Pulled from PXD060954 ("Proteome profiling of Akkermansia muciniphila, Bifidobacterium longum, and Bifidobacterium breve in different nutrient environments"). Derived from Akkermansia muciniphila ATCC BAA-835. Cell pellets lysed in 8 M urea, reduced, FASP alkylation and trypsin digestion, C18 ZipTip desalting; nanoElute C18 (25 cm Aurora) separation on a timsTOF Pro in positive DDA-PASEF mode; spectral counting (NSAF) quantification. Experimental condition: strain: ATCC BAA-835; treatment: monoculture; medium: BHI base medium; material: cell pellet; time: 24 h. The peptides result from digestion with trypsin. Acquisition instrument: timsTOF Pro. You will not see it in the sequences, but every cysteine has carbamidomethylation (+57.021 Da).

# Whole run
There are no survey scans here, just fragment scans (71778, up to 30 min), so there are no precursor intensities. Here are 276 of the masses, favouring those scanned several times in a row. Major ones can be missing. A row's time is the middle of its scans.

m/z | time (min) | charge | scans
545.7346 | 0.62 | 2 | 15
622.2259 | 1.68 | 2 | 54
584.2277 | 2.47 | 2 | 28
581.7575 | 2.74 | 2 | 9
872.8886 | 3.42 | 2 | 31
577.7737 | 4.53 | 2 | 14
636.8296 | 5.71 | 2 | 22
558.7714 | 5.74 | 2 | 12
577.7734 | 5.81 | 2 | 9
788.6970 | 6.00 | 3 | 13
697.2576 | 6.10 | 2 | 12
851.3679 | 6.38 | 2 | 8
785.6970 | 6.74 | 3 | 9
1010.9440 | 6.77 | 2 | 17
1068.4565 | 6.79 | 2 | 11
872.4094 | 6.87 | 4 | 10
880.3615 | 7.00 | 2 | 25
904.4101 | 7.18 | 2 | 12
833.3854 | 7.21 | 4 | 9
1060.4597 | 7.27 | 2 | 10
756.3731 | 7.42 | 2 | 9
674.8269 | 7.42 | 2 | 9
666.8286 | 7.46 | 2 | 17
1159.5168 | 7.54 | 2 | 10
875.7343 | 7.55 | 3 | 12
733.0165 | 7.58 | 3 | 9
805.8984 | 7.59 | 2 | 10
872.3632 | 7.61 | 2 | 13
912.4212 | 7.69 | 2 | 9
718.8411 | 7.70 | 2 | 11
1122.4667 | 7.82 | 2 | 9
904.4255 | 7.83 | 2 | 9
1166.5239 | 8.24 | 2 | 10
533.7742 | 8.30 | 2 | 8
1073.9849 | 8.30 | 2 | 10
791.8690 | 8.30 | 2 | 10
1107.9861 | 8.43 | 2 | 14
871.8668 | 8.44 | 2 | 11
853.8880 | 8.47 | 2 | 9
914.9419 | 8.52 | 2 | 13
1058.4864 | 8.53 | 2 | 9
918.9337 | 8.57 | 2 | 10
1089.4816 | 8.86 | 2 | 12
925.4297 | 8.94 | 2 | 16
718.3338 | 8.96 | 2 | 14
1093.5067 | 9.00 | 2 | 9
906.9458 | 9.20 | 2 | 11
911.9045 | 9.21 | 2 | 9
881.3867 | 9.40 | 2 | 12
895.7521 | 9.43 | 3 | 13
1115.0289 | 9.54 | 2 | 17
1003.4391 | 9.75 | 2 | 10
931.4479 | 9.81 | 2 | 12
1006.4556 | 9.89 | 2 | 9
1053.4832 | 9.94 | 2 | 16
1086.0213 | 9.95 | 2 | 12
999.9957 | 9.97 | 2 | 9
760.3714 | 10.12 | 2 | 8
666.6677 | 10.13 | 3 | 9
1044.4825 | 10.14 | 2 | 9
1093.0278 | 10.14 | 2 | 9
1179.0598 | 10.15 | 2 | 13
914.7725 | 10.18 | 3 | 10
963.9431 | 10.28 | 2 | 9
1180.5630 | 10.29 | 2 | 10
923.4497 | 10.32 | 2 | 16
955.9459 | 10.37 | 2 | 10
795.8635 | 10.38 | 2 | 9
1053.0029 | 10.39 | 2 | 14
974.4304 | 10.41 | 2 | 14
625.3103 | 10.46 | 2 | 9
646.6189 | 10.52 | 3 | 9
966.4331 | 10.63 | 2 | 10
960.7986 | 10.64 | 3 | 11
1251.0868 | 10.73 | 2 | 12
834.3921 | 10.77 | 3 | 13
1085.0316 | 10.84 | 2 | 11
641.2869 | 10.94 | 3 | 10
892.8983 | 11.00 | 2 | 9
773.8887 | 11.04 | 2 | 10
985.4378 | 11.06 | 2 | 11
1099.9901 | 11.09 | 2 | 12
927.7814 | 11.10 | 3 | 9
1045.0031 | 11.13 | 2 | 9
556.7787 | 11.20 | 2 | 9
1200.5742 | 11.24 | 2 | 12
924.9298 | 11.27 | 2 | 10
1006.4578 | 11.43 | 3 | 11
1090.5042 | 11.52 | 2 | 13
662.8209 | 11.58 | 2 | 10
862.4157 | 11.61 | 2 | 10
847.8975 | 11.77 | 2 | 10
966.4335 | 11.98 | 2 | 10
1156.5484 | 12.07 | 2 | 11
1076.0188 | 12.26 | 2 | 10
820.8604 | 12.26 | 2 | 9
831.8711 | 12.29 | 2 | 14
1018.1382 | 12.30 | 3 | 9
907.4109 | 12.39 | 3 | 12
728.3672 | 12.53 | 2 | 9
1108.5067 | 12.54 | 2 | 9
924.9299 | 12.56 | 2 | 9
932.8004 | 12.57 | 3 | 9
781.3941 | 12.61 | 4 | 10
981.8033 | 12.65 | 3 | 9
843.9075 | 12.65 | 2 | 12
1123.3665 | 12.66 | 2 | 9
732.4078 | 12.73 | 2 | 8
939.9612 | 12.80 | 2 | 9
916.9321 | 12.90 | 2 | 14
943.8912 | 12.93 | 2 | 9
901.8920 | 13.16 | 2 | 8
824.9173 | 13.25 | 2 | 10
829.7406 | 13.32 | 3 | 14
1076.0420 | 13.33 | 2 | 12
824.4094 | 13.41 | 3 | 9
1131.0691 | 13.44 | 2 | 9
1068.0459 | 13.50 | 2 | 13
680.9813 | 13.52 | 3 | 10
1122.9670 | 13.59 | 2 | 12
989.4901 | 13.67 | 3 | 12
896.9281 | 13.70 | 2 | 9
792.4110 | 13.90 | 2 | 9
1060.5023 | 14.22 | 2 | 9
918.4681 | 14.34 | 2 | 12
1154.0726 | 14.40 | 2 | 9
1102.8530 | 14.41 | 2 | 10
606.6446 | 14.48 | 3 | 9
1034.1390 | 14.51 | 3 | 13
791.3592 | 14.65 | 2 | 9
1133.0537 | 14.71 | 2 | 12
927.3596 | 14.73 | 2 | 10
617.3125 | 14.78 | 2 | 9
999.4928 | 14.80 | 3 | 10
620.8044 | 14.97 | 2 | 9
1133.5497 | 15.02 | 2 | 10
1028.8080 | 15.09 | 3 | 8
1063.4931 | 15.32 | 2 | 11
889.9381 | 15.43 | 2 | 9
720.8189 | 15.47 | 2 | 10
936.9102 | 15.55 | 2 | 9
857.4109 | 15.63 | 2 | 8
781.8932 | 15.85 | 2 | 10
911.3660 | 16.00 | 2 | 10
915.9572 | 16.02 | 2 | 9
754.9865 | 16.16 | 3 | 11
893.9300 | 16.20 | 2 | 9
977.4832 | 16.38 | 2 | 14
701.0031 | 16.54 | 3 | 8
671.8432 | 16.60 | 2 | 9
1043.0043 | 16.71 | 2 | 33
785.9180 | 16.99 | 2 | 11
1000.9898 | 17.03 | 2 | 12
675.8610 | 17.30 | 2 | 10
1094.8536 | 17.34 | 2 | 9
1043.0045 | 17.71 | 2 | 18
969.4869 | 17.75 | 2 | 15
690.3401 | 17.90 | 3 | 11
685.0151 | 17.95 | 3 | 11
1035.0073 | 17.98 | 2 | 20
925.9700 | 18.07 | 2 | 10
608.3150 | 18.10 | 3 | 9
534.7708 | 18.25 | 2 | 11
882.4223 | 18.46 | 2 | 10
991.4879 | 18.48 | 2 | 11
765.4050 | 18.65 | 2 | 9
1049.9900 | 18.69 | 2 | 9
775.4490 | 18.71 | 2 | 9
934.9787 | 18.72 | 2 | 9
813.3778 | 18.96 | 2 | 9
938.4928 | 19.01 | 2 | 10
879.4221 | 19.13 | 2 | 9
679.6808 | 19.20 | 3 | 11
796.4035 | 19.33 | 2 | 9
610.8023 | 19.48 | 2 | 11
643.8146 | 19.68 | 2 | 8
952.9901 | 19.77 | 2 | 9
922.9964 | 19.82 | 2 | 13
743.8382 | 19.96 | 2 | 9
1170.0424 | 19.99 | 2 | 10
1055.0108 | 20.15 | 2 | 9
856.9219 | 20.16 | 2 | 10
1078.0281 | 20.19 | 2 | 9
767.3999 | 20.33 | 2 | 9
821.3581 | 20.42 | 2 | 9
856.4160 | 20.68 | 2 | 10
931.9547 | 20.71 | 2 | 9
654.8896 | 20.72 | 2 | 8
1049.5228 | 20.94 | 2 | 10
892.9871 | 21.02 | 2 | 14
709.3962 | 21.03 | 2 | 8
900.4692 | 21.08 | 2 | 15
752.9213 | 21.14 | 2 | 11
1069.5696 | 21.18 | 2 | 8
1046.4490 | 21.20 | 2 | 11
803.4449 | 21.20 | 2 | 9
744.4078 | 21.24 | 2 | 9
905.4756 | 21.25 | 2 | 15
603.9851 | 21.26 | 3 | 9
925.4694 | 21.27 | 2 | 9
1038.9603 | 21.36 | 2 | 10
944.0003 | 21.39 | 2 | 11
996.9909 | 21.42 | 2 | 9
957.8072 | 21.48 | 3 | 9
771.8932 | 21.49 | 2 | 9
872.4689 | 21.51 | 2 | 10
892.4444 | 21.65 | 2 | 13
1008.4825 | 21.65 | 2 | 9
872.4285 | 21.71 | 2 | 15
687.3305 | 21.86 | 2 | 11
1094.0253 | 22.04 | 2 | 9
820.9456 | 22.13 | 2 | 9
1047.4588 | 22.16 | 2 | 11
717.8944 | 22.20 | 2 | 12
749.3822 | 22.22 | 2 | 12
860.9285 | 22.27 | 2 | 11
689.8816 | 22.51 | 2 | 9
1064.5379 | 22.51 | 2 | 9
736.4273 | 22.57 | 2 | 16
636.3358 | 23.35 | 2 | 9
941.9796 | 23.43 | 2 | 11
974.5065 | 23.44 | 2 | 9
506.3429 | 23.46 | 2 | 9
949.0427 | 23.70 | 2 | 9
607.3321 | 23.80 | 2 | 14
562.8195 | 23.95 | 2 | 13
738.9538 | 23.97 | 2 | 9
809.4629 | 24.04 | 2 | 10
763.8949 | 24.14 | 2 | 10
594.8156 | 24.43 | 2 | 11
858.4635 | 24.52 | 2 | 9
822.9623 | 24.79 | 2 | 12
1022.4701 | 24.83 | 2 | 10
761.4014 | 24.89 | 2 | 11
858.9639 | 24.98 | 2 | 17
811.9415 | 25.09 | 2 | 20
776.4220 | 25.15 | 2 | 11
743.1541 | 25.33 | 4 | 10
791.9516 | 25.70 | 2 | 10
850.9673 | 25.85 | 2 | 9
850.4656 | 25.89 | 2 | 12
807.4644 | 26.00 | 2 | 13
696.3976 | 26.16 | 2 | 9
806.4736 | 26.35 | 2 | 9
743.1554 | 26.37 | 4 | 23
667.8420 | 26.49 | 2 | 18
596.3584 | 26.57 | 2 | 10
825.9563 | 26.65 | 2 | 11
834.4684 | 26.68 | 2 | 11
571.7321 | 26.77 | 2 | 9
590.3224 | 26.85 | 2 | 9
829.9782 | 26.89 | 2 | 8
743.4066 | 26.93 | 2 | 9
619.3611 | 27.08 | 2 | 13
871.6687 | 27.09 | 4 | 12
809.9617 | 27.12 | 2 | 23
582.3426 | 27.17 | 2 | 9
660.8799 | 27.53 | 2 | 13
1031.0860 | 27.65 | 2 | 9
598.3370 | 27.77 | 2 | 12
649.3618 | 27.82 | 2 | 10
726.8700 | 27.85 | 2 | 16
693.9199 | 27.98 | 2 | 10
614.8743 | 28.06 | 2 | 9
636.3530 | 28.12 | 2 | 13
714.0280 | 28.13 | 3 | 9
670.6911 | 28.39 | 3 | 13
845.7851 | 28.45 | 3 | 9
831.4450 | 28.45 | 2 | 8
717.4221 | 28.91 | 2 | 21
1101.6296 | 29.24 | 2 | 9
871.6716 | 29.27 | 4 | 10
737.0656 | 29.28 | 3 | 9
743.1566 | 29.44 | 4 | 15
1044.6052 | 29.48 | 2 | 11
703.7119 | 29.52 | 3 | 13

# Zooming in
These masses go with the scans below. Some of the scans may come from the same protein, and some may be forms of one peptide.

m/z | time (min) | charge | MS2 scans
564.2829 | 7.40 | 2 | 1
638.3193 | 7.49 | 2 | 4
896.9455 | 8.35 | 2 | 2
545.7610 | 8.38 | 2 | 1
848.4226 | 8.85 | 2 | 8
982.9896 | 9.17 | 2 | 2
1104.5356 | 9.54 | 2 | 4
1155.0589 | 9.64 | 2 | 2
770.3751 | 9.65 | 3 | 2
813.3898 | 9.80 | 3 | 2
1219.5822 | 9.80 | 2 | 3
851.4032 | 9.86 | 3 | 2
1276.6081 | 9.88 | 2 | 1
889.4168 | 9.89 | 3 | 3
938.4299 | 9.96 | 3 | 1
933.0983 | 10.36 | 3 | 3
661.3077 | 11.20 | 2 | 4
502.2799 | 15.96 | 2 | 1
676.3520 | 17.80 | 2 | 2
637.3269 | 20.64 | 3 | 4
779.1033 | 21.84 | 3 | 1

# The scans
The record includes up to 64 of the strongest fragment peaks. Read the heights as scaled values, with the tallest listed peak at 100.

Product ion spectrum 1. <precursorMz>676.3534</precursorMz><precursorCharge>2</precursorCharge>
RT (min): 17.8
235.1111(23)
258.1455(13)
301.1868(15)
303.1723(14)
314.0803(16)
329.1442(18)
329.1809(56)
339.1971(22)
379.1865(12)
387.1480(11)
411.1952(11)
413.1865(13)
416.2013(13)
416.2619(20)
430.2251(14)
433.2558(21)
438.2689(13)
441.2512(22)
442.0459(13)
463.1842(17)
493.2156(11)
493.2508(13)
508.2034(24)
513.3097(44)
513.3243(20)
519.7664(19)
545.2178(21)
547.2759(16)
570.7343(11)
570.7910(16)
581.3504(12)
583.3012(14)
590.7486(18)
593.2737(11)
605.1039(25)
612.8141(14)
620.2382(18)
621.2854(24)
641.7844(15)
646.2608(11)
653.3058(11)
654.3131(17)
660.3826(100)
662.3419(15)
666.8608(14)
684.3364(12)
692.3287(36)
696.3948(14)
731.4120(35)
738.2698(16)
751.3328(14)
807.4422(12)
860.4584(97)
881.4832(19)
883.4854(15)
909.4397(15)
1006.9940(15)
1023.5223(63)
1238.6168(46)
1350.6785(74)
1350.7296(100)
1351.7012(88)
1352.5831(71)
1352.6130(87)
Likeliest peptide: ISGAYEAFPIGAR
Assignment confidence: very strong
Source protein: Phospholipid/glycerol acyltransferase (Amuc_0595, B2UPF5)
Fragment assignments:
| m/z | ion |
|---|---|
| 258.15 | b3 |
| 301.19 | a4 |
| 303.17 | y3 |
| 329.18 | b4 |
| 416.26 | y4 |
| 513.31 | y5 |
| 621.29 | b6 |
| 660.38 | y6 |
| 692.33 | b7 |
| 731.41 | y7 |
| 860.46 | y8 |
| 1023.52 | y9 |
| 1238.62 | y12 |
| 1351.70 | parent |

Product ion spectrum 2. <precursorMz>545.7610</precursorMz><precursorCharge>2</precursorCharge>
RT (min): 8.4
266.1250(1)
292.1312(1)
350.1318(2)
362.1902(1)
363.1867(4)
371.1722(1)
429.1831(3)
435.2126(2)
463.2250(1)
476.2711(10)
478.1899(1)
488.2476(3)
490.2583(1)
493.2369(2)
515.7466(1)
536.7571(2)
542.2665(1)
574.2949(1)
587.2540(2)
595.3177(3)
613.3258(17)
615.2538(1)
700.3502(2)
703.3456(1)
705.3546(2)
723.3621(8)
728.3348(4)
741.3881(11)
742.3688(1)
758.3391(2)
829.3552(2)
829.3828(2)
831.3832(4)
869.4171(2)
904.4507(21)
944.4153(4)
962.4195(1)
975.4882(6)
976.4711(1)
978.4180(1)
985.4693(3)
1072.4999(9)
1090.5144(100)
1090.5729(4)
Likeliest peptide: DAYQHLTDK
Assignment confidence: very strong
Source protein: Phospholipid/glycerol acyltransferase (Amuc_0595, B2UPF5)
Fragment assignments:
| m/z | ion |
|---|---|
| 350.13 | b3 |
| 362.19 | y6-H2O 2+ |
| 363.19 | y3 |
| 476.27 | y4 |
| 478.19 | b4 |
| 488.25 | y8 2+ |
| 536.76 | parent-H2O 2+ |
| 587.25 | a5 |
| 595.32 | y5-H2O |
| 613.33 | y5 |
| 615.25 | b5 |
| 728.33 | b6 |
| 741.39 | y6 |
| 829.38 | b7 |
| 904.45 | y7 |
| 944.42 | b8 |
| 975.49 | y8 |
| 1090.51 | parent |

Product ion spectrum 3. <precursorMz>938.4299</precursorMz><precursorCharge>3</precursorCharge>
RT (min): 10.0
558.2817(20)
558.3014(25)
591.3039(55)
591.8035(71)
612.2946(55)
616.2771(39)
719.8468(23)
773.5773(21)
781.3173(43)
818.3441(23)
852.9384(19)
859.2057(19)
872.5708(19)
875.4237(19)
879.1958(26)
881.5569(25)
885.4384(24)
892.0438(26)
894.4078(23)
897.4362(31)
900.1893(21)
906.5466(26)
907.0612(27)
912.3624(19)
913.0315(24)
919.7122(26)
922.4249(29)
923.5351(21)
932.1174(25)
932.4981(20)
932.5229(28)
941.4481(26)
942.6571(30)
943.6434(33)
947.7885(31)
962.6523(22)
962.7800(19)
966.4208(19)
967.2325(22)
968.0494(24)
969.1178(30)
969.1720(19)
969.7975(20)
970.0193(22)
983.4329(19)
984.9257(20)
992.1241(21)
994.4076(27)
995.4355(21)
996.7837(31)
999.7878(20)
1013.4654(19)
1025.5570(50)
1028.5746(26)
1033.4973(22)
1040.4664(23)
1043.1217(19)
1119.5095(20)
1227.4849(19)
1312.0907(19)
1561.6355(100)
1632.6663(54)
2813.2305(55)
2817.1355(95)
Likeliest peptide: M(+15.99)NNETENTAPATEAAAPAQAQQPATGGR
Assignment confidence: weak
Source protein: Small ribosomal subunit protein uS5 (rpsE, A0A2N8I790), if the peptide is right
Fragment assignments:
| m/z | ion |
|---|---|
| 558.30 | y6 |
| 591.30 | y12 2+ |
| 591.80 | y12 2+ isotope |
| 885.44 | y9 |
| 1561.64 | b15 |
| 1632.67 | b16 |

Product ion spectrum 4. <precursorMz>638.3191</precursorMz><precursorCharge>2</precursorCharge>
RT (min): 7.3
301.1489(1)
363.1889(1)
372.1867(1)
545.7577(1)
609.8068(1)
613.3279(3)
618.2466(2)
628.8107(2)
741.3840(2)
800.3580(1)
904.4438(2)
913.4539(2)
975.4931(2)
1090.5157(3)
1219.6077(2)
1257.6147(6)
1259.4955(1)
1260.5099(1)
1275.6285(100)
Against scan 2, the neutral mass is about 185.12 Da heavier. Shared peaks include that scan's y3, y5, y6, y7 and y8. Moved by the same mass: that scan's b5 to 800.36 (b7 here), b6 to 913.45 (b8 here).
Likeliest peptide: GKDAYQHLTDK
Assignment confidence: strong
Source protein: Phospholipid/glycerol acyltransferase (Amuc_0595, B2UPF5)
Fragment assignments:
| m/z | ion |
|---|---|
| 301.15 | b3 |
| 363.19 | y3 |
| 372.19 | b4 |
| 545.76 | y9 2+ |
| 609.81 | y10 2+ |
| 613.33 | y5 |
| 741.38 | y6 |
| 800.36 | b7 |
| 904.44 | y7 |
| 913.45 | b8 |
| 975.49 | y8 |
| 1090.52 | y9 |
| 1275.63 | parent |

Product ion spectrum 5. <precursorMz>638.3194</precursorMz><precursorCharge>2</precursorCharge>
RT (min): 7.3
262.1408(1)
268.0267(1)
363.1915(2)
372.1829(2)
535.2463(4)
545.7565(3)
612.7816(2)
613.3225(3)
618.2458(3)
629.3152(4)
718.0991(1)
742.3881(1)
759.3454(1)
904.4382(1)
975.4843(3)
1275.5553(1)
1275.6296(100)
Same precursor as scan 4 and at about the same time. Shared peaks include that scan's b4, y3, y5, y7, y8 and y9 2+.
Likeliest peptide: GKDAYQHLTDK
Assignment confidence: very strong
Source protein: Phospholipid/glycerol acyltransferase (Amuc_0595, B2UPF5)
Fragment assignments:
| m/z | ion |
|---|---|
| 262.14 | y2 |
| 363.19 | y3 |
| 372.18 | b4 |
| 535.25 | b5 |
| 545.76 | y9 2+ |
| 613.32 | y5 |
| 629.32 | parent-H2O 2+ |
| 904.44 | y7 |
| 975.48 | y8 |

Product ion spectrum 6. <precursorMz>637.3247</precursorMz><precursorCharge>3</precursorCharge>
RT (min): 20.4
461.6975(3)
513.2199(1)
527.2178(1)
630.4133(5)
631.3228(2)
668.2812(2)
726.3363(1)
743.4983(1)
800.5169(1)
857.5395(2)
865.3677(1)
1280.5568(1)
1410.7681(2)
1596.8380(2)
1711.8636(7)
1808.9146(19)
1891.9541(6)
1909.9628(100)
Likeliest peptide: TPDGEIHDGMGGIGLILSK
Assignment confidence: very strong
Source protein: Phospholipid/glycerol acyltransferase (Amuc_0595, B2UPF5)
Fragment assignments:
| m/z | ion |
|---|---|
| 461.70 | b9 2+ |
| 527.22 | b10 2+ |
| 630.41 | y6 |
| 631.32 | parent-H2O 3+ |
| 743.50 | y7 |
| 800.52 | y8 |
| 857.54 | y9 |
| 865.37 | b8 |
| 1280.56 | b13 |
| 1410.77 | y14 |
| 1596.84 | y16 |
| 1711.86 | y17 |
| 1808.91 | y18 |
| 1909.96 | parent |

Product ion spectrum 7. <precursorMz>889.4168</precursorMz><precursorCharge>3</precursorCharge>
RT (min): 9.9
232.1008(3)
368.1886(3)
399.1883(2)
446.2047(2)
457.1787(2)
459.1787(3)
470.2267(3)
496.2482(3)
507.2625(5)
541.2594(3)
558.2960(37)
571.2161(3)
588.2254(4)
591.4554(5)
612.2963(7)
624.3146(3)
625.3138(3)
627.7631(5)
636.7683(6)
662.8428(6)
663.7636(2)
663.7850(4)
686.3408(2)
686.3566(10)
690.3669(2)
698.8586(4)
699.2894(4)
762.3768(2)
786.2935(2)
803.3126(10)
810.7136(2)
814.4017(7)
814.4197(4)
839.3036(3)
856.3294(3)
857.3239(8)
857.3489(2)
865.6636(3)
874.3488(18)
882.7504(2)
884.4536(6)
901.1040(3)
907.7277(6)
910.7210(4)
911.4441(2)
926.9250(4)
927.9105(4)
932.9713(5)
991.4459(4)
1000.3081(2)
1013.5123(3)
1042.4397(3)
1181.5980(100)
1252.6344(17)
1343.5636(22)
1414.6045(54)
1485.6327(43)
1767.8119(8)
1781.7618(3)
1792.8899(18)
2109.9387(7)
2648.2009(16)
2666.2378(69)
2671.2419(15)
Likeliest peptide: NNETENTAPATEAAAPAQAQQPATGGR
Assignment confidence: very strong
Source protein: Small ribosomal subunit protein uS5 (rpsE, A0A2N8I790)
Fragment assignments:
| m/z | ion |
|---|---|
| 368.19 | APAQ internal |
| 399.19 | PATE internal |
| 459.18 | b4 |
| 496.25 | PAQAQ internal |
| 507.26 | y10 2+ |
| 541.26 | PATEAA internal |
| 558.30 | y6 |
| 588.23 | b5 |
| 686.36 | y7 |
| 762.38 | y16 2+ |
| 786.29 | b7-NH3 |
| 803.31 | b7 |
| 814.42 | y8 |
| 856.33 | b8-H2O |
| 857.32 | b8-NH3 |
| 874.35 | b8 |
| 1013.51 | y10 |
| 1042.44 | b10 |
| 1181.60 | y12 |
| 1252.63 | y13 |
| 1343.56 | b13 |
| 1414.60 | b14 |
| 1485.63 | b15 |
| 1792.89 | y19 |
| 2666.24 | parent |

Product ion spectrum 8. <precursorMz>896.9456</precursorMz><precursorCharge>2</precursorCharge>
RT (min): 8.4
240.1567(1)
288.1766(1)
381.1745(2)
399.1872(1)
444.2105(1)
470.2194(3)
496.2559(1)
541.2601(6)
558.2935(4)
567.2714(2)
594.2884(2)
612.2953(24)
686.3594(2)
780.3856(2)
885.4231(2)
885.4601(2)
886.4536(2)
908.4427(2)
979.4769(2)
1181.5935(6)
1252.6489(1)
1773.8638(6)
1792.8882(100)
Compared with scan 7, this peptide measures about 873.35 Da lighter. The peaks in common include that scan's y6, y7, y12 and y13. Shifted by that mass: that scan's b13 to 470.22 (b5 here), b14 to 541.26 (b6 here), b15 to 612.30 (b7 here).
Likeliest peptide: PATEAAAPAQAQQPATGGR
Assignment confidence: very strong
Source protein: Small ribosomal subunit protein uS5 (rpsE, A0A2N8I790)
Fragment assignments:
| m/z | ion |
|---|---|
| 381.17 | b4-H2O |
| 399.19 | b4 |
| 470.22 | b5 |
| 541.26 | b6 |
| 558.29 | y6 |
| 594.29 | b7-H2O |
| 612.30 | b7 |
| 686.36 | y7 |
| 780.39 | b9 |
| 885.46 | y9 |
| 908.44 | b10 |
| 979.48 | b11 |
| 1181.59 | y12 |
| 1252.65 | y13 |
| 1792.89 | parent |

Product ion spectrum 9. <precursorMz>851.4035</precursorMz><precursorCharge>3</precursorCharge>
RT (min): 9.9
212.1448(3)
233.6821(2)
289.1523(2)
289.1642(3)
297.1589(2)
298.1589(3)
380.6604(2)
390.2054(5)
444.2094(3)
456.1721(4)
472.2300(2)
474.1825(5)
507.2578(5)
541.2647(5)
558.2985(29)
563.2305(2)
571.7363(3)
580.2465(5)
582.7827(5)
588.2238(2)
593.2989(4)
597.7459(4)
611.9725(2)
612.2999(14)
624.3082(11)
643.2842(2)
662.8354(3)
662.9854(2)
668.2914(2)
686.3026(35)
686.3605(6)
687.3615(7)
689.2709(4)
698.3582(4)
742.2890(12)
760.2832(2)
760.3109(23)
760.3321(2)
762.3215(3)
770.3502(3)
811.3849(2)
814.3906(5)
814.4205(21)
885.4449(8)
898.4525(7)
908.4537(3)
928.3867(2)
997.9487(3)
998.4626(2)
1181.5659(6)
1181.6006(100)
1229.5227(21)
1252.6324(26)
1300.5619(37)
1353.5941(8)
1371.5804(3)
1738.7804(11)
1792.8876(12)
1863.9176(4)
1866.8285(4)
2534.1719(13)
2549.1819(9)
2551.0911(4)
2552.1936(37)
Compared with scan 7, this peptide measures about 114.04 Da lighter. Recurring here: scan 7's y6, y7, y8, y10 2+, y12, y13 and y19. Shifted by that mass: that scan's b5 to 474.18 (b4 here), b7 to 689.27 (b6 here), b8 to 760.31 (b7 here), b10 to 928.39 (b9 here), b13 to 1229.52 (b12 here).
Likeliest peptide: NETENTAPATEAAAPAQAQQPATGGR
Assignment confidence: very strong
Source protein: Small ribosomal subunit protein uS5 (rpsE, A0A2N8I790)
Fragment assignments:
| m/z | ion |
|---|---|
| 289.16 | y3 |
| 390.21 | y4 |
| 456.17 | b4-H2O |
| 474.18 | b4 |
| 507.26 | y10 2+ |
| 541.26 | y6-NH3 |
| 558.30 | y6 |
| 582.78 | y12-NH3 2+ |
| 588.22 | b5 |
| 624.31 | PAQAQQ internal |
| 686.36 | y7 |
| 689.27 | b6 |
| 742.29 | b7-H2O |
| 760.31 | b7 |
| 814.42 | y8 |
| 885.44 | y9 |
| 928.39 | b9 |
| 1181.60 | y12 |
| 1229.52 | b12 |
| 1252.63 | y13 |
| 1300.56 | b13 |
| 1353.59 | b14-H2O |
| 1371.58 | b14 |
| 1738.78 | b18 |
| 1792.89 | y19 |
| 1863.92 | y20 |
| 1866.83 | b19 |
| 2552.19 | parent |

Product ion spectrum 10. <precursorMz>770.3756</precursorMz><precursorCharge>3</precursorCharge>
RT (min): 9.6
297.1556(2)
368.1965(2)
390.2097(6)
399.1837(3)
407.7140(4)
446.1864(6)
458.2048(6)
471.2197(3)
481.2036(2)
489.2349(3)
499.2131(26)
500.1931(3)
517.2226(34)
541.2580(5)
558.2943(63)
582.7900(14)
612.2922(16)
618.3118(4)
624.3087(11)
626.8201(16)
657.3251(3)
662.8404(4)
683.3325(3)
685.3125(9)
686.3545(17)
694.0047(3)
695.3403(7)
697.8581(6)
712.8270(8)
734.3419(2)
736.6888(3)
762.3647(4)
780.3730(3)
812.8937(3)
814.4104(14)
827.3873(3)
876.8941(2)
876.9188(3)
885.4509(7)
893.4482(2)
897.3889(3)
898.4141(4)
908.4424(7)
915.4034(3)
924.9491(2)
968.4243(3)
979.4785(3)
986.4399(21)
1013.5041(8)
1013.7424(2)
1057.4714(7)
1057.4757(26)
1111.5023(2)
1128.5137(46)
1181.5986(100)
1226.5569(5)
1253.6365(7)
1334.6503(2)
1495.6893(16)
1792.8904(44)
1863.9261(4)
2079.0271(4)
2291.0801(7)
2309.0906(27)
Compared with scan 9, this peptide measures about 243.08 Da lighter. The peaks in common include scan 9's y4, y6, y7, y8, y9, y12, y19 and y20. Moved by the same mass: scan 9's b6 to 446.19 (b4 here), b7 to 517.22 (b5 here), b9 to 685.31 (b7 here), b12 to 986.44 (b10 here), b13 to 1057.48 (b11 here).
Likeliest peptide: TENTAPATEAAAPAQAQQPATGGR
Assignment confidence: very strong
Source protein: Small ribosomal subunit protein uS5 (rpsE, A0A2N8I790)
Fragment assignments:
| m/z | ion |
|---|---|
| 297.16 | PAQ internal |
| 390.21 | y4 |
| 399.18 | PATE internal |
| 407.71 | y8 2+ |
| 446.19 | b4 |
| 499.21 | b5-H2O |
| 500.19 | b5-NH3 |
| 517.22 | b5 |
| 541.26 | PATEAA internal |
| 558.29 | y6 |
| 582.79 | y12-NH3 2+ |
| 618.31 | y13-NH3 2+ |
| 624.31 | PAQAQQ internal |
| 626.82 | y13 2+ |
| 685.31 | b7 |
| 686.35 | y7 |
| 697.86 | y15 2+ |
| 736.69 | y23 3+ |
| 812.89 | y17 2+ |
| 814.41 | y8 |
| 885.45 | y9 |
| 897.39 | b9-H2O |
| 915.40 | b9 |
| 968.42 | b10-H2O |
| 986.44 | b10 |
| 1013.50 | y10 |
| 1057.48 | b11 |
| 1128.51 | b12 |
| 1181.60 | y12 |
| 1495.69 | b16 |
| 1792.89 | y19 |
| 1863.93 | y20 |
| 2079.03 | y22 |
| 2309.09 | parent |

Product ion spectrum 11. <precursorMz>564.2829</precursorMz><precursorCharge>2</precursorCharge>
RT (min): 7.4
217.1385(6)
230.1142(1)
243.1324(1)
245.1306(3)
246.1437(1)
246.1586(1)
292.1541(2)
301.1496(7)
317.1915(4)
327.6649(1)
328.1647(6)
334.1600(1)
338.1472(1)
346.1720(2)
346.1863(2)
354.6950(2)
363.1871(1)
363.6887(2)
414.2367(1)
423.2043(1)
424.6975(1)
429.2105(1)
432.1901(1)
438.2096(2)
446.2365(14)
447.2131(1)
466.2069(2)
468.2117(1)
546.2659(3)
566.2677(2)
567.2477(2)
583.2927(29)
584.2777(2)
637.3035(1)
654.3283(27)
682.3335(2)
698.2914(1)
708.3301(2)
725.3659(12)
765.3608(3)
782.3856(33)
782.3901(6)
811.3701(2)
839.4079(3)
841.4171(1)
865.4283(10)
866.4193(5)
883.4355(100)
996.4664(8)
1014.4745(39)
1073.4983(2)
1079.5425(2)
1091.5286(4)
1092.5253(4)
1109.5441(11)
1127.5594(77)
Likeliest peptide: LMTGAAHEAAR
Assignment confidence: very strong
Source protein: tRNA pseudouridine synthase A (truA, B2UNB6)
Fragment assignments:
| m/z | ion |
|---|---|
| 217.14 | a2 |
| 230.11 | TGA internal |
| 245.13 | b2 |
| 246.16 | y2 |
| 292.15 | y5 2+ |
| 301.15 | TGAA internal |
| 317.19 | y3 |
| 327.66 | y6 2+ |
| 328.16 | b3-H2O |
| 338.15 | AHE internal |
| 363.19 | y7 2+ |
| 429.21 | y4-NH3 |
| 446.24 | y4 |
| 566.27 | y5-NH3 |
| 583.29 | y5 |
| 637.30 | y6-NH3 |
| 654.33 | y6 |
| 682.33 | b7 |
| 708.33 | y7-NH3 |
| 725.37 | y7 |
| 765.36 | y8-NH3 |
| 782.39 | y8 |
| 811.37 | b8 |
| 865.43 | y9-H2O |
| 866.42 | y9-NH3 |
| 883.44 | y9 |
| 996.47 | y10-H2O |
| 1014.47 | y10 |
| 1127.56 | parent |

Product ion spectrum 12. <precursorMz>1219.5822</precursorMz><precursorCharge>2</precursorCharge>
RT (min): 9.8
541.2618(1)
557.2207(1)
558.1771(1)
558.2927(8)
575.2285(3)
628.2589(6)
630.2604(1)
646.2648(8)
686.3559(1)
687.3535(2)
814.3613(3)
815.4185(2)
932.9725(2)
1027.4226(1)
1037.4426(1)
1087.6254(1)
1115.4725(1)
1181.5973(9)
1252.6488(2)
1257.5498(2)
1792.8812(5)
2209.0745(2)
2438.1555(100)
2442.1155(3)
Against scan 9, the neutral mass is about 114.04 Da lighter. Shared peaks include scan 9's y6, y7, y12, y13 and y19. Shifted by that mass: scan 9's b6 to 575.23 (b5 here), b7 to 646.26 (b6 here), b9 to 814.36 (b8 here), b12 to 1115.47 (b11 here), b14 to 1257.55 (b13 here).
Likeliest peptide: ETENTAPATEAAAPAQAQQPATGGR
Assignment confidence: strong
Source protein: Small ribosomal subunit protein uS5 (rpsE, A0A2N8I790)
Fragment assignments:
| m/z | ion |
|---|---|
| 541.26 | PATEAA internal |
| 557.22 | b5-H2O |
| 558.29 | y6 |
| 575.23 | b5 |
| 628.26 | b6-H2O |
| 646.26 | b6 |
| 686.36 | y7 |
| 814.36 | b8 |
| 1027.42 | b10-NH3 |
| 1115.47 | b11 |
| 1181.60 | y12 |
| 1252.65 | y13 |
| 1257.55 | b13 |
| 1792.88 | y19 |
| 2438.16 | parent |

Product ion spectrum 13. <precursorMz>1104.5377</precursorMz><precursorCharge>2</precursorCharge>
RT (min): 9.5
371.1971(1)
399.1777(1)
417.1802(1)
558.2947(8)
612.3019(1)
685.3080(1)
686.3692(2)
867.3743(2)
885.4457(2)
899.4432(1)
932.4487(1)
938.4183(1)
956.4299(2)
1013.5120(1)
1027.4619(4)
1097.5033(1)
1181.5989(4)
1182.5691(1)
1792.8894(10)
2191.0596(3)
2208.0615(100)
Relative to scan 10, the neutral mass is about 101.04 Da lighter. Shared peaks include that scan's y6, y7, y9, y10, y12 and y19. Moved by the same mass: that scan's b11 to 956.43 (b10 here), b12 to 1027.46 (b11 here).
Likeliest peptide: ENTAPATEAAAPAQAQQPATGGR
Assignment confidence: strong
Source protein: Small ribosomal subunit protein uS5 (rpsE, A0A2N8I790)
Fragment assignments:
| m/z | ion |
|---|---|
| 558.29 | y6 |
| 685.31 | b7 |
| 686.37 | y7 |
| 867.37 | b9-H2O |
| 885.45 | y9 |
| 938.42 | b10-H2O |
| 956.43 | b10 |
| 1013.51 | y10 |
| 1027.46 | b11 |
| 1181.60 | y12 |
| 1792.89 | y19 |
| 2208.06 | parent |

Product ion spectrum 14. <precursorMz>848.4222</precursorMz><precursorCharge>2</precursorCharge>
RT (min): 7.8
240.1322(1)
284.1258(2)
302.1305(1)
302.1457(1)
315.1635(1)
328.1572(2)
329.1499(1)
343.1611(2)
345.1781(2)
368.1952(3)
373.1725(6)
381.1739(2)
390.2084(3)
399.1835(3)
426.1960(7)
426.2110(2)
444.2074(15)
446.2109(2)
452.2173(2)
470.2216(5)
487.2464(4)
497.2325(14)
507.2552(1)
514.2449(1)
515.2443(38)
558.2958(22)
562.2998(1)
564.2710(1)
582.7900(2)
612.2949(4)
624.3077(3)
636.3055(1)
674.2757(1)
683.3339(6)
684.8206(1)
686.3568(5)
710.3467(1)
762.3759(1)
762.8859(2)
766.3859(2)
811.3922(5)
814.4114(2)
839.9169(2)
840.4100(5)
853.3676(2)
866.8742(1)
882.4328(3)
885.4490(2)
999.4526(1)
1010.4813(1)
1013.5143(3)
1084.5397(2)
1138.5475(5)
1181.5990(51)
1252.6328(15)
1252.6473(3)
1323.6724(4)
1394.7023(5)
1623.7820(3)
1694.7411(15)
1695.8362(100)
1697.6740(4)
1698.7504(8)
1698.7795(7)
Relative to scan 8, this peptide measures about 97.05 Da lighter. Recurring here: that scan's y6, y7, y9, y12 and y13. Shifted by that mass: that scan's b5 to 373.17 (b4 here), b6 to 444.21 (b5 here), b7 to 515.24 (b6 here), b9 to 683.33 (b8 here), b10 to 811.39 (b9 here).
Likeliest peptide: ATEAAAPAQAQQPATGGR
Assignment confidence: very strong
Source protein: Small ribosomal subunit protein uS5 (rpsE, A0A2N8I790)
Fragment assignments:
| m/z | ion |
|---|---|
| 240.13 | AAP internal |
| 284.13 | b3-H2O |
| 302.13 | b3 |
| 343.16 | EAAA internal |
| 345.18 | a4 |
| 373.17 | b4 |
| 390.21 | y4 |
| 426.20 | b5-H2O |
| 444.21 | b5 |
| 487.25 | a6 |
| 497.23 | b6-H2O |
| 507.26 | y10 2+ |
| 515.24 | b6 |
| 558.30 | y6 |
| 582.79 | y12-NH3 2+ |
| 612.29 | b7 |
| 624.31 | PAQAQQ internal |
| 683.33 | b8 |
| 686.36 | y7 |
| 762.38 | y16 2+ |
| 811.39 | b9 |
| 814.41 | y8 |
| 839.92 | parent-NH3 2+ |
| 882.43 | b10 |
| 885.45 | y9 |
| 1010.48 | b11 |
| 1013.51 | y10 |
| 1084.54 | y11 |
| 1138.55 | b12 |
| 1181.60 | y12 |
| 1252.63 | y13 |
| 1323.67 | y14 |
| 1394.70 | y15 |
| 1695.84 | parent |

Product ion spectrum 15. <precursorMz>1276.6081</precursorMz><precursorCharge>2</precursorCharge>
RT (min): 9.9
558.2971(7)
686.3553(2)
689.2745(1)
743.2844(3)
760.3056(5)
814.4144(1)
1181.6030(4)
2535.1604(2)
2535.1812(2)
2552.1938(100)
Same neutral mass as scan 9, at another charge and at about the same time. Recurring here: that scan's b6, b7, y6, y7, y8 and y12.
Likeliest peptide: NETENTAPATEAAAPAQAQQPATGGR
Assignment confidence: weak
Source protein: Small ribosomal subunit protein uS5 (rpsE, A0A2N8I790), if the peptide is right
Fragment assignments:
| m/z | ion |
|---|---|
| 558.30 | y6 |
| 686.36 | y7 |
| 689.27 | b6 |
| 743.28 | b7-NH3 |
| 760.31 | b7 |
| 814.41 | y8 |
| 1181.60 | y12 |
| 2552.19 | parent |

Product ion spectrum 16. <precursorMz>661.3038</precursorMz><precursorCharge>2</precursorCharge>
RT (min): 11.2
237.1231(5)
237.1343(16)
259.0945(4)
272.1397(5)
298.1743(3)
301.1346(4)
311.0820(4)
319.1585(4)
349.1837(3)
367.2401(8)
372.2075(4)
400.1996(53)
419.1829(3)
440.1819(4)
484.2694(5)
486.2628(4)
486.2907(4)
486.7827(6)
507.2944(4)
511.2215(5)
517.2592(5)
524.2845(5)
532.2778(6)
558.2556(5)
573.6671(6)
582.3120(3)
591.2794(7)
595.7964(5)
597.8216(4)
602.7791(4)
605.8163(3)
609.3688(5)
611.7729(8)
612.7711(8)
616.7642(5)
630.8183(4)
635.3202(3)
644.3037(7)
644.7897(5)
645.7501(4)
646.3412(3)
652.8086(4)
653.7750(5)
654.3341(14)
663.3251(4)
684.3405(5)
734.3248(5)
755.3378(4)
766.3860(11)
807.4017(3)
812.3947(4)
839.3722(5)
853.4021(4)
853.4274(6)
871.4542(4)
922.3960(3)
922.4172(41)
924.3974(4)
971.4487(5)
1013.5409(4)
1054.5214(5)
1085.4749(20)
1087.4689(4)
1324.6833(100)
Likeliest peptide: VHYPEETFGDK
Assignment confidence: very strong
Source protein: tRNA pseudouridine synthase A (truA, B2UNB6)
Fragment assignments:
| m/z | ion |
|---|---|
| 237.13 | b2 |
| 319.16 | y3 |
| 372.21 | a3 |
| 400.20 | b3 |
| 611.77 | y10 2+ |
| 755.34 | b6 |
| 922.42 | y8 |
| 1085.47 | y9 |

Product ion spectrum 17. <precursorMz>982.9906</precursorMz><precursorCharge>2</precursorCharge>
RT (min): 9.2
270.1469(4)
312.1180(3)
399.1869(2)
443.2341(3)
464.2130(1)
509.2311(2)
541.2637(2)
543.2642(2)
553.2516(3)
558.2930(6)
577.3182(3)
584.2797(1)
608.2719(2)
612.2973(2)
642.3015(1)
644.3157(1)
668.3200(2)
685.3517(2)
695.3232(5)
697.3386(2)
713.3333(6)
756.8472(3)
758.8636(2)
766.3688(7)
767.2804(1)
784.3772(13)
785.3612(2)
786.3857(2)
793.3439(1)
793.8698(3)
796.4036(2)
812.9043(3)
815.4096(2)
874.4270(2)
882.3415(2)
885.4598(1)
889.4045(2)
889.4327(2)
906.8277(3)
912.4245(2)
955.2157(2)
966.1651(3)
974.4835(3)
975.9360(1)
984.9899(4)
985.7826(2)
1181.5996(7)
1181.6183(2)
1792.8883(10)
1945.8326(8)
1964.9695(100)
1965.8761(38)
Compared with scan 8, this peptide measures about 172.09 Da heavier. The peaks in common include scan 8's y6, y9 and y12. Moved by the same mass: that scan's b5 to 642.30 (b7 here), b6 to 713.33 (b8 here), b7 to 784.38 (b9 here).
Likeliest peptide: TAPATEAAAPAQAQQPATGGR
Assignment confidence: strong
Source protein: Small ribosomal subunit protein uS5 (rpsE, A0A2N8I790)
Fragment assignments:
| m/z | ion |
|---|---|
| 270.15 | b3 |
| 399.19 | PATE internal |
| 443.23 | y5-H2O |
| 541.26 | y6-NH3 |
| 553.25 | b6-H2O |
| 558.29 | y6 |
| 642.30 | b7 |
| 685.35 | a8 |
| 695.32 | b8-H2O |
| 713.33 | b8 |
| 766.37 | b9-H2O |
| 784.38 | b9 |
| 796.40 | y8-H2O |
| 812.90 | y17 2+ |
| 885.46 | y9 |
| 974.48 | parent-NH3 2+ |
| 1181.60 | y12 |
| 1792.89 | y19 |
| 1964.97 | parent |

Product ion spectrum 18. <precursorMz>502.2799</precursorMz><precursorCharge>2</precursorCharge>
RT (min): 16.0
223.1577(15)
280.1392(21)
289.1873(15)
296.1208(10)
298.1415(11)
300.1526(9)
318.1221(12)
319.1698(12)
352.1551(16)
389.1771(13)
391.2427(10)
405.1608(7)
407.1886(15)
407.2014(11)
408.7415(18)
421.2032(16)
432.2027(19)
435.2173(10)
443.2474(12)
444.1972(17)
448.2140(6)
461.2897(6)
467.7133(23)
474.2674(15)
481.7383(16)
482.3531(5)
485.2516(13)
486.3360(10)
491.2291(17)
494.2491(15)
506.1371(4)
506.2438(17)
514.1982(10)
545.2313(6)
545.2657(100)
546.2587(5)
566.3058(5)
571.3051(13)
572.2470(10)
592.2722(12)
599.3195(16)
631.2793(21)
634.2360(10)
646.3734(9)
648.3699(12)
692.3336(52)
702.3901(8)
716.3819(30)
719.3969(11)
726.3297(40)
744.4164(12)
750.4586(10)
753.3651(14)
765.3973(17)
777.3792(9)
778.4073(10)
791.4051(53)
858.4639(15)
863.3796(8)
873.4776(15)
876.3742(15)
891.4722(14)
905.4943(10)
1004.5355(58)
Likeliest peptide: VLVFPEGSR
Assignment confidence: very strong
Source protein: Phospholipid/glycerol acyltransferase (Amuc_0595, B2UPF5)
Fragment assignments:
| m/z | ion |
|---|---|
| 319.17 | y3 |
| 448.21 | y4 |
| 545.27 | y5 |
| 692.33 | y6 |
| 791.41 | y7 |

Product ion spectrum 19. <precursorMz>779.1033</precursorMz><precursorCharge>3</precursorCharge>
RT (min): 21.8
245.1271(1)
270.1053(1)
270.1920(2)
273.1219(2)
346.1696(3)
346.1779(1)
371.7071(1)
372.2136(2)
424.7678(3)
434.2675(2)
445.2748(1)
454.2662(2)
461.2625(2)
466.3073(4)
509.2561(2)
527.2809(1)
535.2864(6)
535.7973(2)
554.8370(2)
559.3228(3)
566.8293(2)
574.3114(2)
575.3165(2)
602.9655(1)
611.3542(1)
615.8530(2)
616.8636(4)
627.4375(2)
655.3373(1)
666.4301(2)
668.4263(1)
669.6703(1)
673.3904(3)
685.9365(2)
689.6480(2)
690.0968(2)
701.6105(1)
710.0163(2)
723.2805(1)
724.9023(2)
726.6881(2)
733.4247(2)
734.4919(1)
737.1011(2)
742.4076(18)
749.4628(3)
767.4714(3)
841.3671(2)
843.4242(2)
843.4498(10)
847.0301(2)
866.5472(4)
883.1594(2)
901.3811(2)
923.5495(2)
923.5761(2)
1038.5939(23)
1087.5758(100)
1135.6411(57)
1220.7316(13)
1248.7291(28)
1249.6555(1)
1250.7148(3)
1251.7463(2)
Likeliest peptide: LRPVTVTVGDPIPFTPAELNAK
Assignment confidence: very strong
Source protein: Phospholipid/glycerol acyltransferase (Amuc_0595, B2UPF5)
Fragment assignments:
| m/z | ion |
|---|---|
| 245.13 | PF internal |
| 270.11 | GDP internal |
| 270.19 | b2 |
| 346.18 | PFT internal |
| 371.71 | y7 2+ |
| 424.77 | b8-H2O 2+ |
| 445.27 | y4 |
| 466.31 | b4 |
| 535.29 | y10-H2O 2+ |
| 559.32 | b11-H2O 2+ |
| 574.31 | y5 |
| 615.85 | b12-H2O 2+ |
| 666.43 | b6 |
| 673.39 | b13 2+ |
| 742.41 | y7 |
| 749.46 | b7-H2O |
| 767.47 | b7 |
| 843.45 | y8 |
| 866.55 | b8 |
| 923.58 | b9 |
| 1038.59 | b10 |
| 1087.58 | y10 |
| 1135.64 | b11 |
| 1220.73 | a12 |
| 1248.73 | b12 |

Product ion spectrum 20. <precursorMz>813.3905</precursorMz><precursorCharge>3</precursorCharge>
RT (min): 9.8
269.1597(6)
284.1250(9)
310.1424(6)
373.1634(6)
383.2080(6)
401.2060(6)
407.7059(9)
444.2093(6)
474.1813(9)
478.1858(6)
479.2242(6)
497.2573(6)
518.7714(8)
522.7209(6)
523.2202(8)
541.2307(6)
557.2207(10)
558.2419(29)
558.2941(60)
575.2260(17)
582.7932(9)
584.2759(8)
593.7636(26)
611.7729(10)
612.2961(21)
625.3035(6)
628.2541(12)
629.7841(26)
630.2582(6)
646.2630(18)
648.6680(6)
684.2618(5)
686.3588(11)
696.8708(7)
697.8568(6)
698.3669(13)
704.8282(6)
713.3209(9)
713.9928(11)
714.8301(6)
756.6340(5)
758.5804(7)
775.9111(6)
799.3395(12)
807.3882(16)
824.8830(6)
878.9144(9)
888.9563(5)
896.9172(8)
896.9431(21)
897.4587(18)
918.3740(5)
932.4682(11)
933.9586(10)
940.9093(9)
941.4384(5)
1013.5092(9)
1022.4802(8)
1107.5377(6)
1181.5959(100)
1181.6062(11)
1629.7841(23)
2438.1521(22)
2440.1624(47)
Same neutral mass as scan 12, in a different charge state and at about the same time. Recurring here: that scan's b5, b6, y6, y7 and y12.
Likeliest peptide: ETENTAPATEAAAPAQAQQPATGGR
Assignment confidence: strong
Source protein: Small ribosomal subunit protein uS5 (rpsE, A0A2N8I790)
Fragment assignments:
| m/z | ion |
|---|---|
| 407.71 | y8 2+ |
| 444.21 | y5-NH3 |
| 474.18 | b4 |
| 557.22 | b5-H2O |
| 558.29 | y6 |
| 575.23 | b5 |
| 582.79 | y12-NH3 2+ |
| 628.25 | b6-H2O |
| 646.26 | b6 |
| 686.36 | y7 |
| 697.86 | y15 2+ |
| 807.39 | parent-H2O 3+ |
| 896.94 | y19 2+ |
| 932.47 | y20 2+ |
| 1013.51 | y10 |
| 1181.61 | y12 |
| 2438.15 | parent |

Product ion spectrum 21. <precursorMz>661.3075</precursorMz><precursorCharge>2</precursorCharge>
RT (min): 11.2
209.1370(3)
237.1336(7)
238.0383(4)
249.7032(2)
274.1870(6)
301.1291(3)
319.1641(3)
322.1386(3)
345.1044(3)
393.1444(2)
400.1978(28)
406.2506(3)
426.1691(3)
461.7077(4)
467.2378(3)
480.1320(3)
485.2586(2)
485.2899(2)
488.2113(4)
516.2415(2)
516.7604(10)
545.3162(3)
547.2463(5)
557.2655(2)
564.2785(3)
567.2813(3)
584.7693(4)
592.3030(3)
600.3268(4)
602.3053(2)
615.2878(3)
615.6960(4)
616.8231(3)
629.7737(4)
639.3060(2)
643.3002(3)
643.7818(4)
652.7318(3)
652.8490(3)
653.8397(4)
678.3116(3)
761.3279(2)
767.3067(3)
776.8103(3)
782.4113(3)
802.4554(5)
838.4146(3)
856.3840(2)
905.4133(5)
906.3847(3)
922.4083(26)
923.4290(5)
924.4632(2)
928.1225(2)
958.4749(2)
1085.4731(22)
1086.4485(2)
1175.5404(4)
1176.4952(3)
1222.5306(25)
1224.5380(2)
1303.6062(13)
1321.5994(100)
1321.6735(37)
Same precursor as scan 16 and at about the same time. Shared peaks include scan 16's b2, b3, y3, y8 and y9.
Likeliest peptide: VHYPEETFGDK
Assignment confidence: very strong
Source protein: tRNA pseudouridine synthase A (truA, B2UNB6)
Fragment assignments:
| m/z | ion |
|---|---|
| 209.14 | a2 |
| 237.13 | b2 |
| 319.16 | y3 |
| 400.20 | b3 |
| 461.71 | y8 2+ |
| 567.28 | y5 |
| 678.31 | y6-H2O |
| 856.38 | b7 |
| 922.41 | y8 |
| 1085.47 | y9 |
| 1222.53 | y10 |
| 1321.60 | parent |

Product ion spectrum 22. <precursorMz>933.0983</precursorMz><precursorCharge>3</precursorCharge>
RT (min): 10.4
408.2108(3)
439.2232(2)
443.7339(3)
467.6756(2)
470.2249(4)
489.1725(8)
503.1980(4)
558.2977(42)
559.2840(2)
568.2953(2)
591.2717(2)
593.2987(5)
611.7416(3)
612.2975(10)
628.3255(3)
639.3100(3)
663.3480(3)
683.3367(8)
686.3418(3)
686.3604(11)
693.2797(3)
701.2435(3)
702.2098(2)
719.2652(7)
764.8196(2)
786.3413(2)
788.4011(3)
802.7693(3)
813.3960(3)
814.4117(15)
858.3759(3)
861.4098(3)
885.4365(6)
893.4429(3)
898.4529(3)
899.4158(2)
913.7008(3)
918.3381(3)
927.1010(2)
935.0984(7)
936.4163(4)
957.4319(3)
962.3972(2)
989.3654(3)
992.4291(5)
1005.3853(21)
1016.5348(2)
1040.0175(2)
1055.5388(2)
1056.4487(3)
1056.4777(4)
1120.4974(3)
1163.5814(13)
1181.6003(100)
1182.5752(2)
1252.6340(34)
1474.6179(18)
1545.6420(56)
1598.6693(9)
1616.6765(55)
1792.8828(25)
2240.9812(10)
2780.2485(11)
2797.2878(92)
Against scan 7, this peptide measures about 131.04 Da heavier. Shared peaks include scan 7's y6, y7, y8, y12, y13 and y19. Shifted by that mass: that scan's b5 to 719.27 (b6 here), b8 to 1005.39 (b9 here), b13 to 1474.62 (b14 here), b14 to 1545.64 (b15 here), b15 to 1616.68 (b16 here).
Likeliest peptide: MNNETENTAPATEAAAPAQAQQPATGGR
Assignment confidence: strong
Source protein: Small ribosomal subunit protein uS5 (rpsE, A0A2N8I790)
Fragment assignments:
| m/z | ion |
|---|---|
| 470.22 | PATEA internal |
| 489.17 | b4 |
| 558.30 | y6 |
| 686.36 | y7 |
| 701.24 | b6-H2O |
| 719.27 | b6 |
| 814.41 | y8 |
| 885.44 | y9 |
| 927.10 | parent-H2O 3+ |
| 1005.39 | b9 |
| 1040.02 | y22 2+ |
| 1163.58 | y12-H2O |
| 1181.60 | y12 |
| 1252.63 | y13 |
| 1474.62 | b14 |
| 1545.64 | b15 |
| 1598.67 | b16-H2O |
| 1616.68 | b16 |
| 1792.88 | y19 |

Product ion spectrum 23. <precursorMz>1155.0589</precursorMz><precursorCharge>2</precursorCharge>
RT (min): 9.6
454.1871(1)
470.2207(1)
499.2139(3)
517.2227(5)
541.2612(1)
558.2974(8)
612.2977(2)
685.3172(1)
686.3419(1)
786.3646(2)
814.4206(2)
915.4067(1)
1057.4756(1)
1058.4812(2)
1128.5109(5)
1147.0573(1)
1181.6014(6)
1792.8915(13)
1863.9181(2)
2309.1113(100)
The same neutral mass as scan 10, in a different charge state and at about the same time. Shared peaks include that scan's b9, b11, b12, y6, y8, y12, y19 and y20.
Likeliest peptide: TENTAPATEAAAPAQAQQPATGGR
Assignment confidence: strong
Source protein: Small ribosomal subunit protein uS5 (rpsE, A0A2N8I790)
Fragment assignments:
| m/z | ion |
|---|---|
| 470.22 | PATEA internal |
| 499.21 | b5-H2O |
| 517.22 | b5 |
| 541.26 | PATEAA internal |
| 558.30 | y6 |
| 685.32 | b7 |
| 786.36 | b8 |
| 814.42 | y8 |
| 915.41 | b9 |
| 1057.48 | b11 |
| 1128.51 | b12 |
| 1181.60 | y12 |
| 1792.89 | y19 |
| 1863.92 | y20 |
| 2309.11 | parent |

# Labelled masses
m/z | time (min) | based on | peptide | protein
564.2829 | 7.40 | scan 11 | LMTGAAHEAAR | truA
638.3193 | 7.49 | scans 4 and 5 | GKDAYQHLTDK | Phospholipid/glycerol acyltransferase (B2UPF5)
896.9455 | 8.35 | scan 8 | PATEAAAPAQAQQPATGGR | rpsE
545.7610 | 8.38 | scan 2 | DAYQHLTDK | Phospholipid/glycerol acyltransferase (B2UPF5)
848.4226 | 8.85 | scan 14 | ATEAAAPAQAQQPATGGR | rpsE
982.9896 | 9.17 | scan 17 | TAPATEAAAPAQAQQPATGGR | rpsE
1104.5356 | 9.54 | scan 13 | ENTAPATEAAAPAQAQQPATGGR | rpsE
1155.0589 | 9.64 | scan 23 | TENTAPATEAAAPAQAQQPATGGR | rpsE
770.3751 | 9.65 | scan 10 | TENTAPATEAAAPAQAQQPATGGR | rpsE
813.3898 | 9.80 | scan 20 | ETENTAPATEAAAPAQAQQPATGGR | rpsE
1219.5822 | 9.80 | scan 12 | ETENTAPATEAAAPAQAQQPATGGR | rpsE
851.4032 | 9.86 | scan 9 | NETENTAPATEAAAPAQAQQPATGGR | rpsE
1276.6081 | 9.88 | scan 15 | NETENTAPATEAAAPAQAQQPATGGR (uncertain) | rpsE, if the peptide is right
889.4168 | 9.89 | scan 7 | NNETENTAPATEAAAPAQAQQPATGGR | rpsE
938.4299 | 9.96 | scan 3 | M(+15.99)NNETENTAPATEAAAPAQAQQPATGGR (uncertain) | rpsE, if the peptide is right
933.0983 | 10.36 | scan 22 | MNNETENTAPATEAAAPAQAQQPATGGR | rpsE
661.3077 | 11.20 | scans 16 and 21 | VHYPEETFGDK | truA
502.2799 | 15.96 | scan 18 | VLVFPEGSR | Phospholipid/glycerol acyltransferase (B2UPF5)
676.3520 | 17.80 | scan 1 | ISGAYEAFPIGAR | Phospholipid/glycerol acyltransferase (B2UPF5)
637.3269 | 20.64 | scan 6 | TPDGEIHDGMGGIGLILSK | Phospholipid/glycerol acyltransferase (B2UPF5)
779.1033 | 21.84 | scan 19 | LRPVTVTVGDPIPFTPAELNAK | Phospholipid/glycerol acyltransferase (B2UPF5)

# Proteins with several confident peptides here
- Scans 1, 2, 4, 5, 6, 18 and 19: 6 peptides of Phospholipid/glycerol acyltransferase (Amuc_0595, B2UPF5). These scans cover residues 107-134, 144-156 and 160-192 of its 203 residues.
- Scans 7, 8, 9, 10, 12, 13, 14, 17, 20, 22 and 23: 9 peptides of Small ribosomal subunit protein uS5 (rpsE, A0A2N8I790). These scans cover residues 1-28 of its 220 residues. Scans 3 and 15 may belong here too.
- Scans 11, 16 and 21: 2 peptides of tRNA pseudouridine synthase A (truA, B2UNB6). These scans cover residues 206-216 and 251-261 of its 265 residues.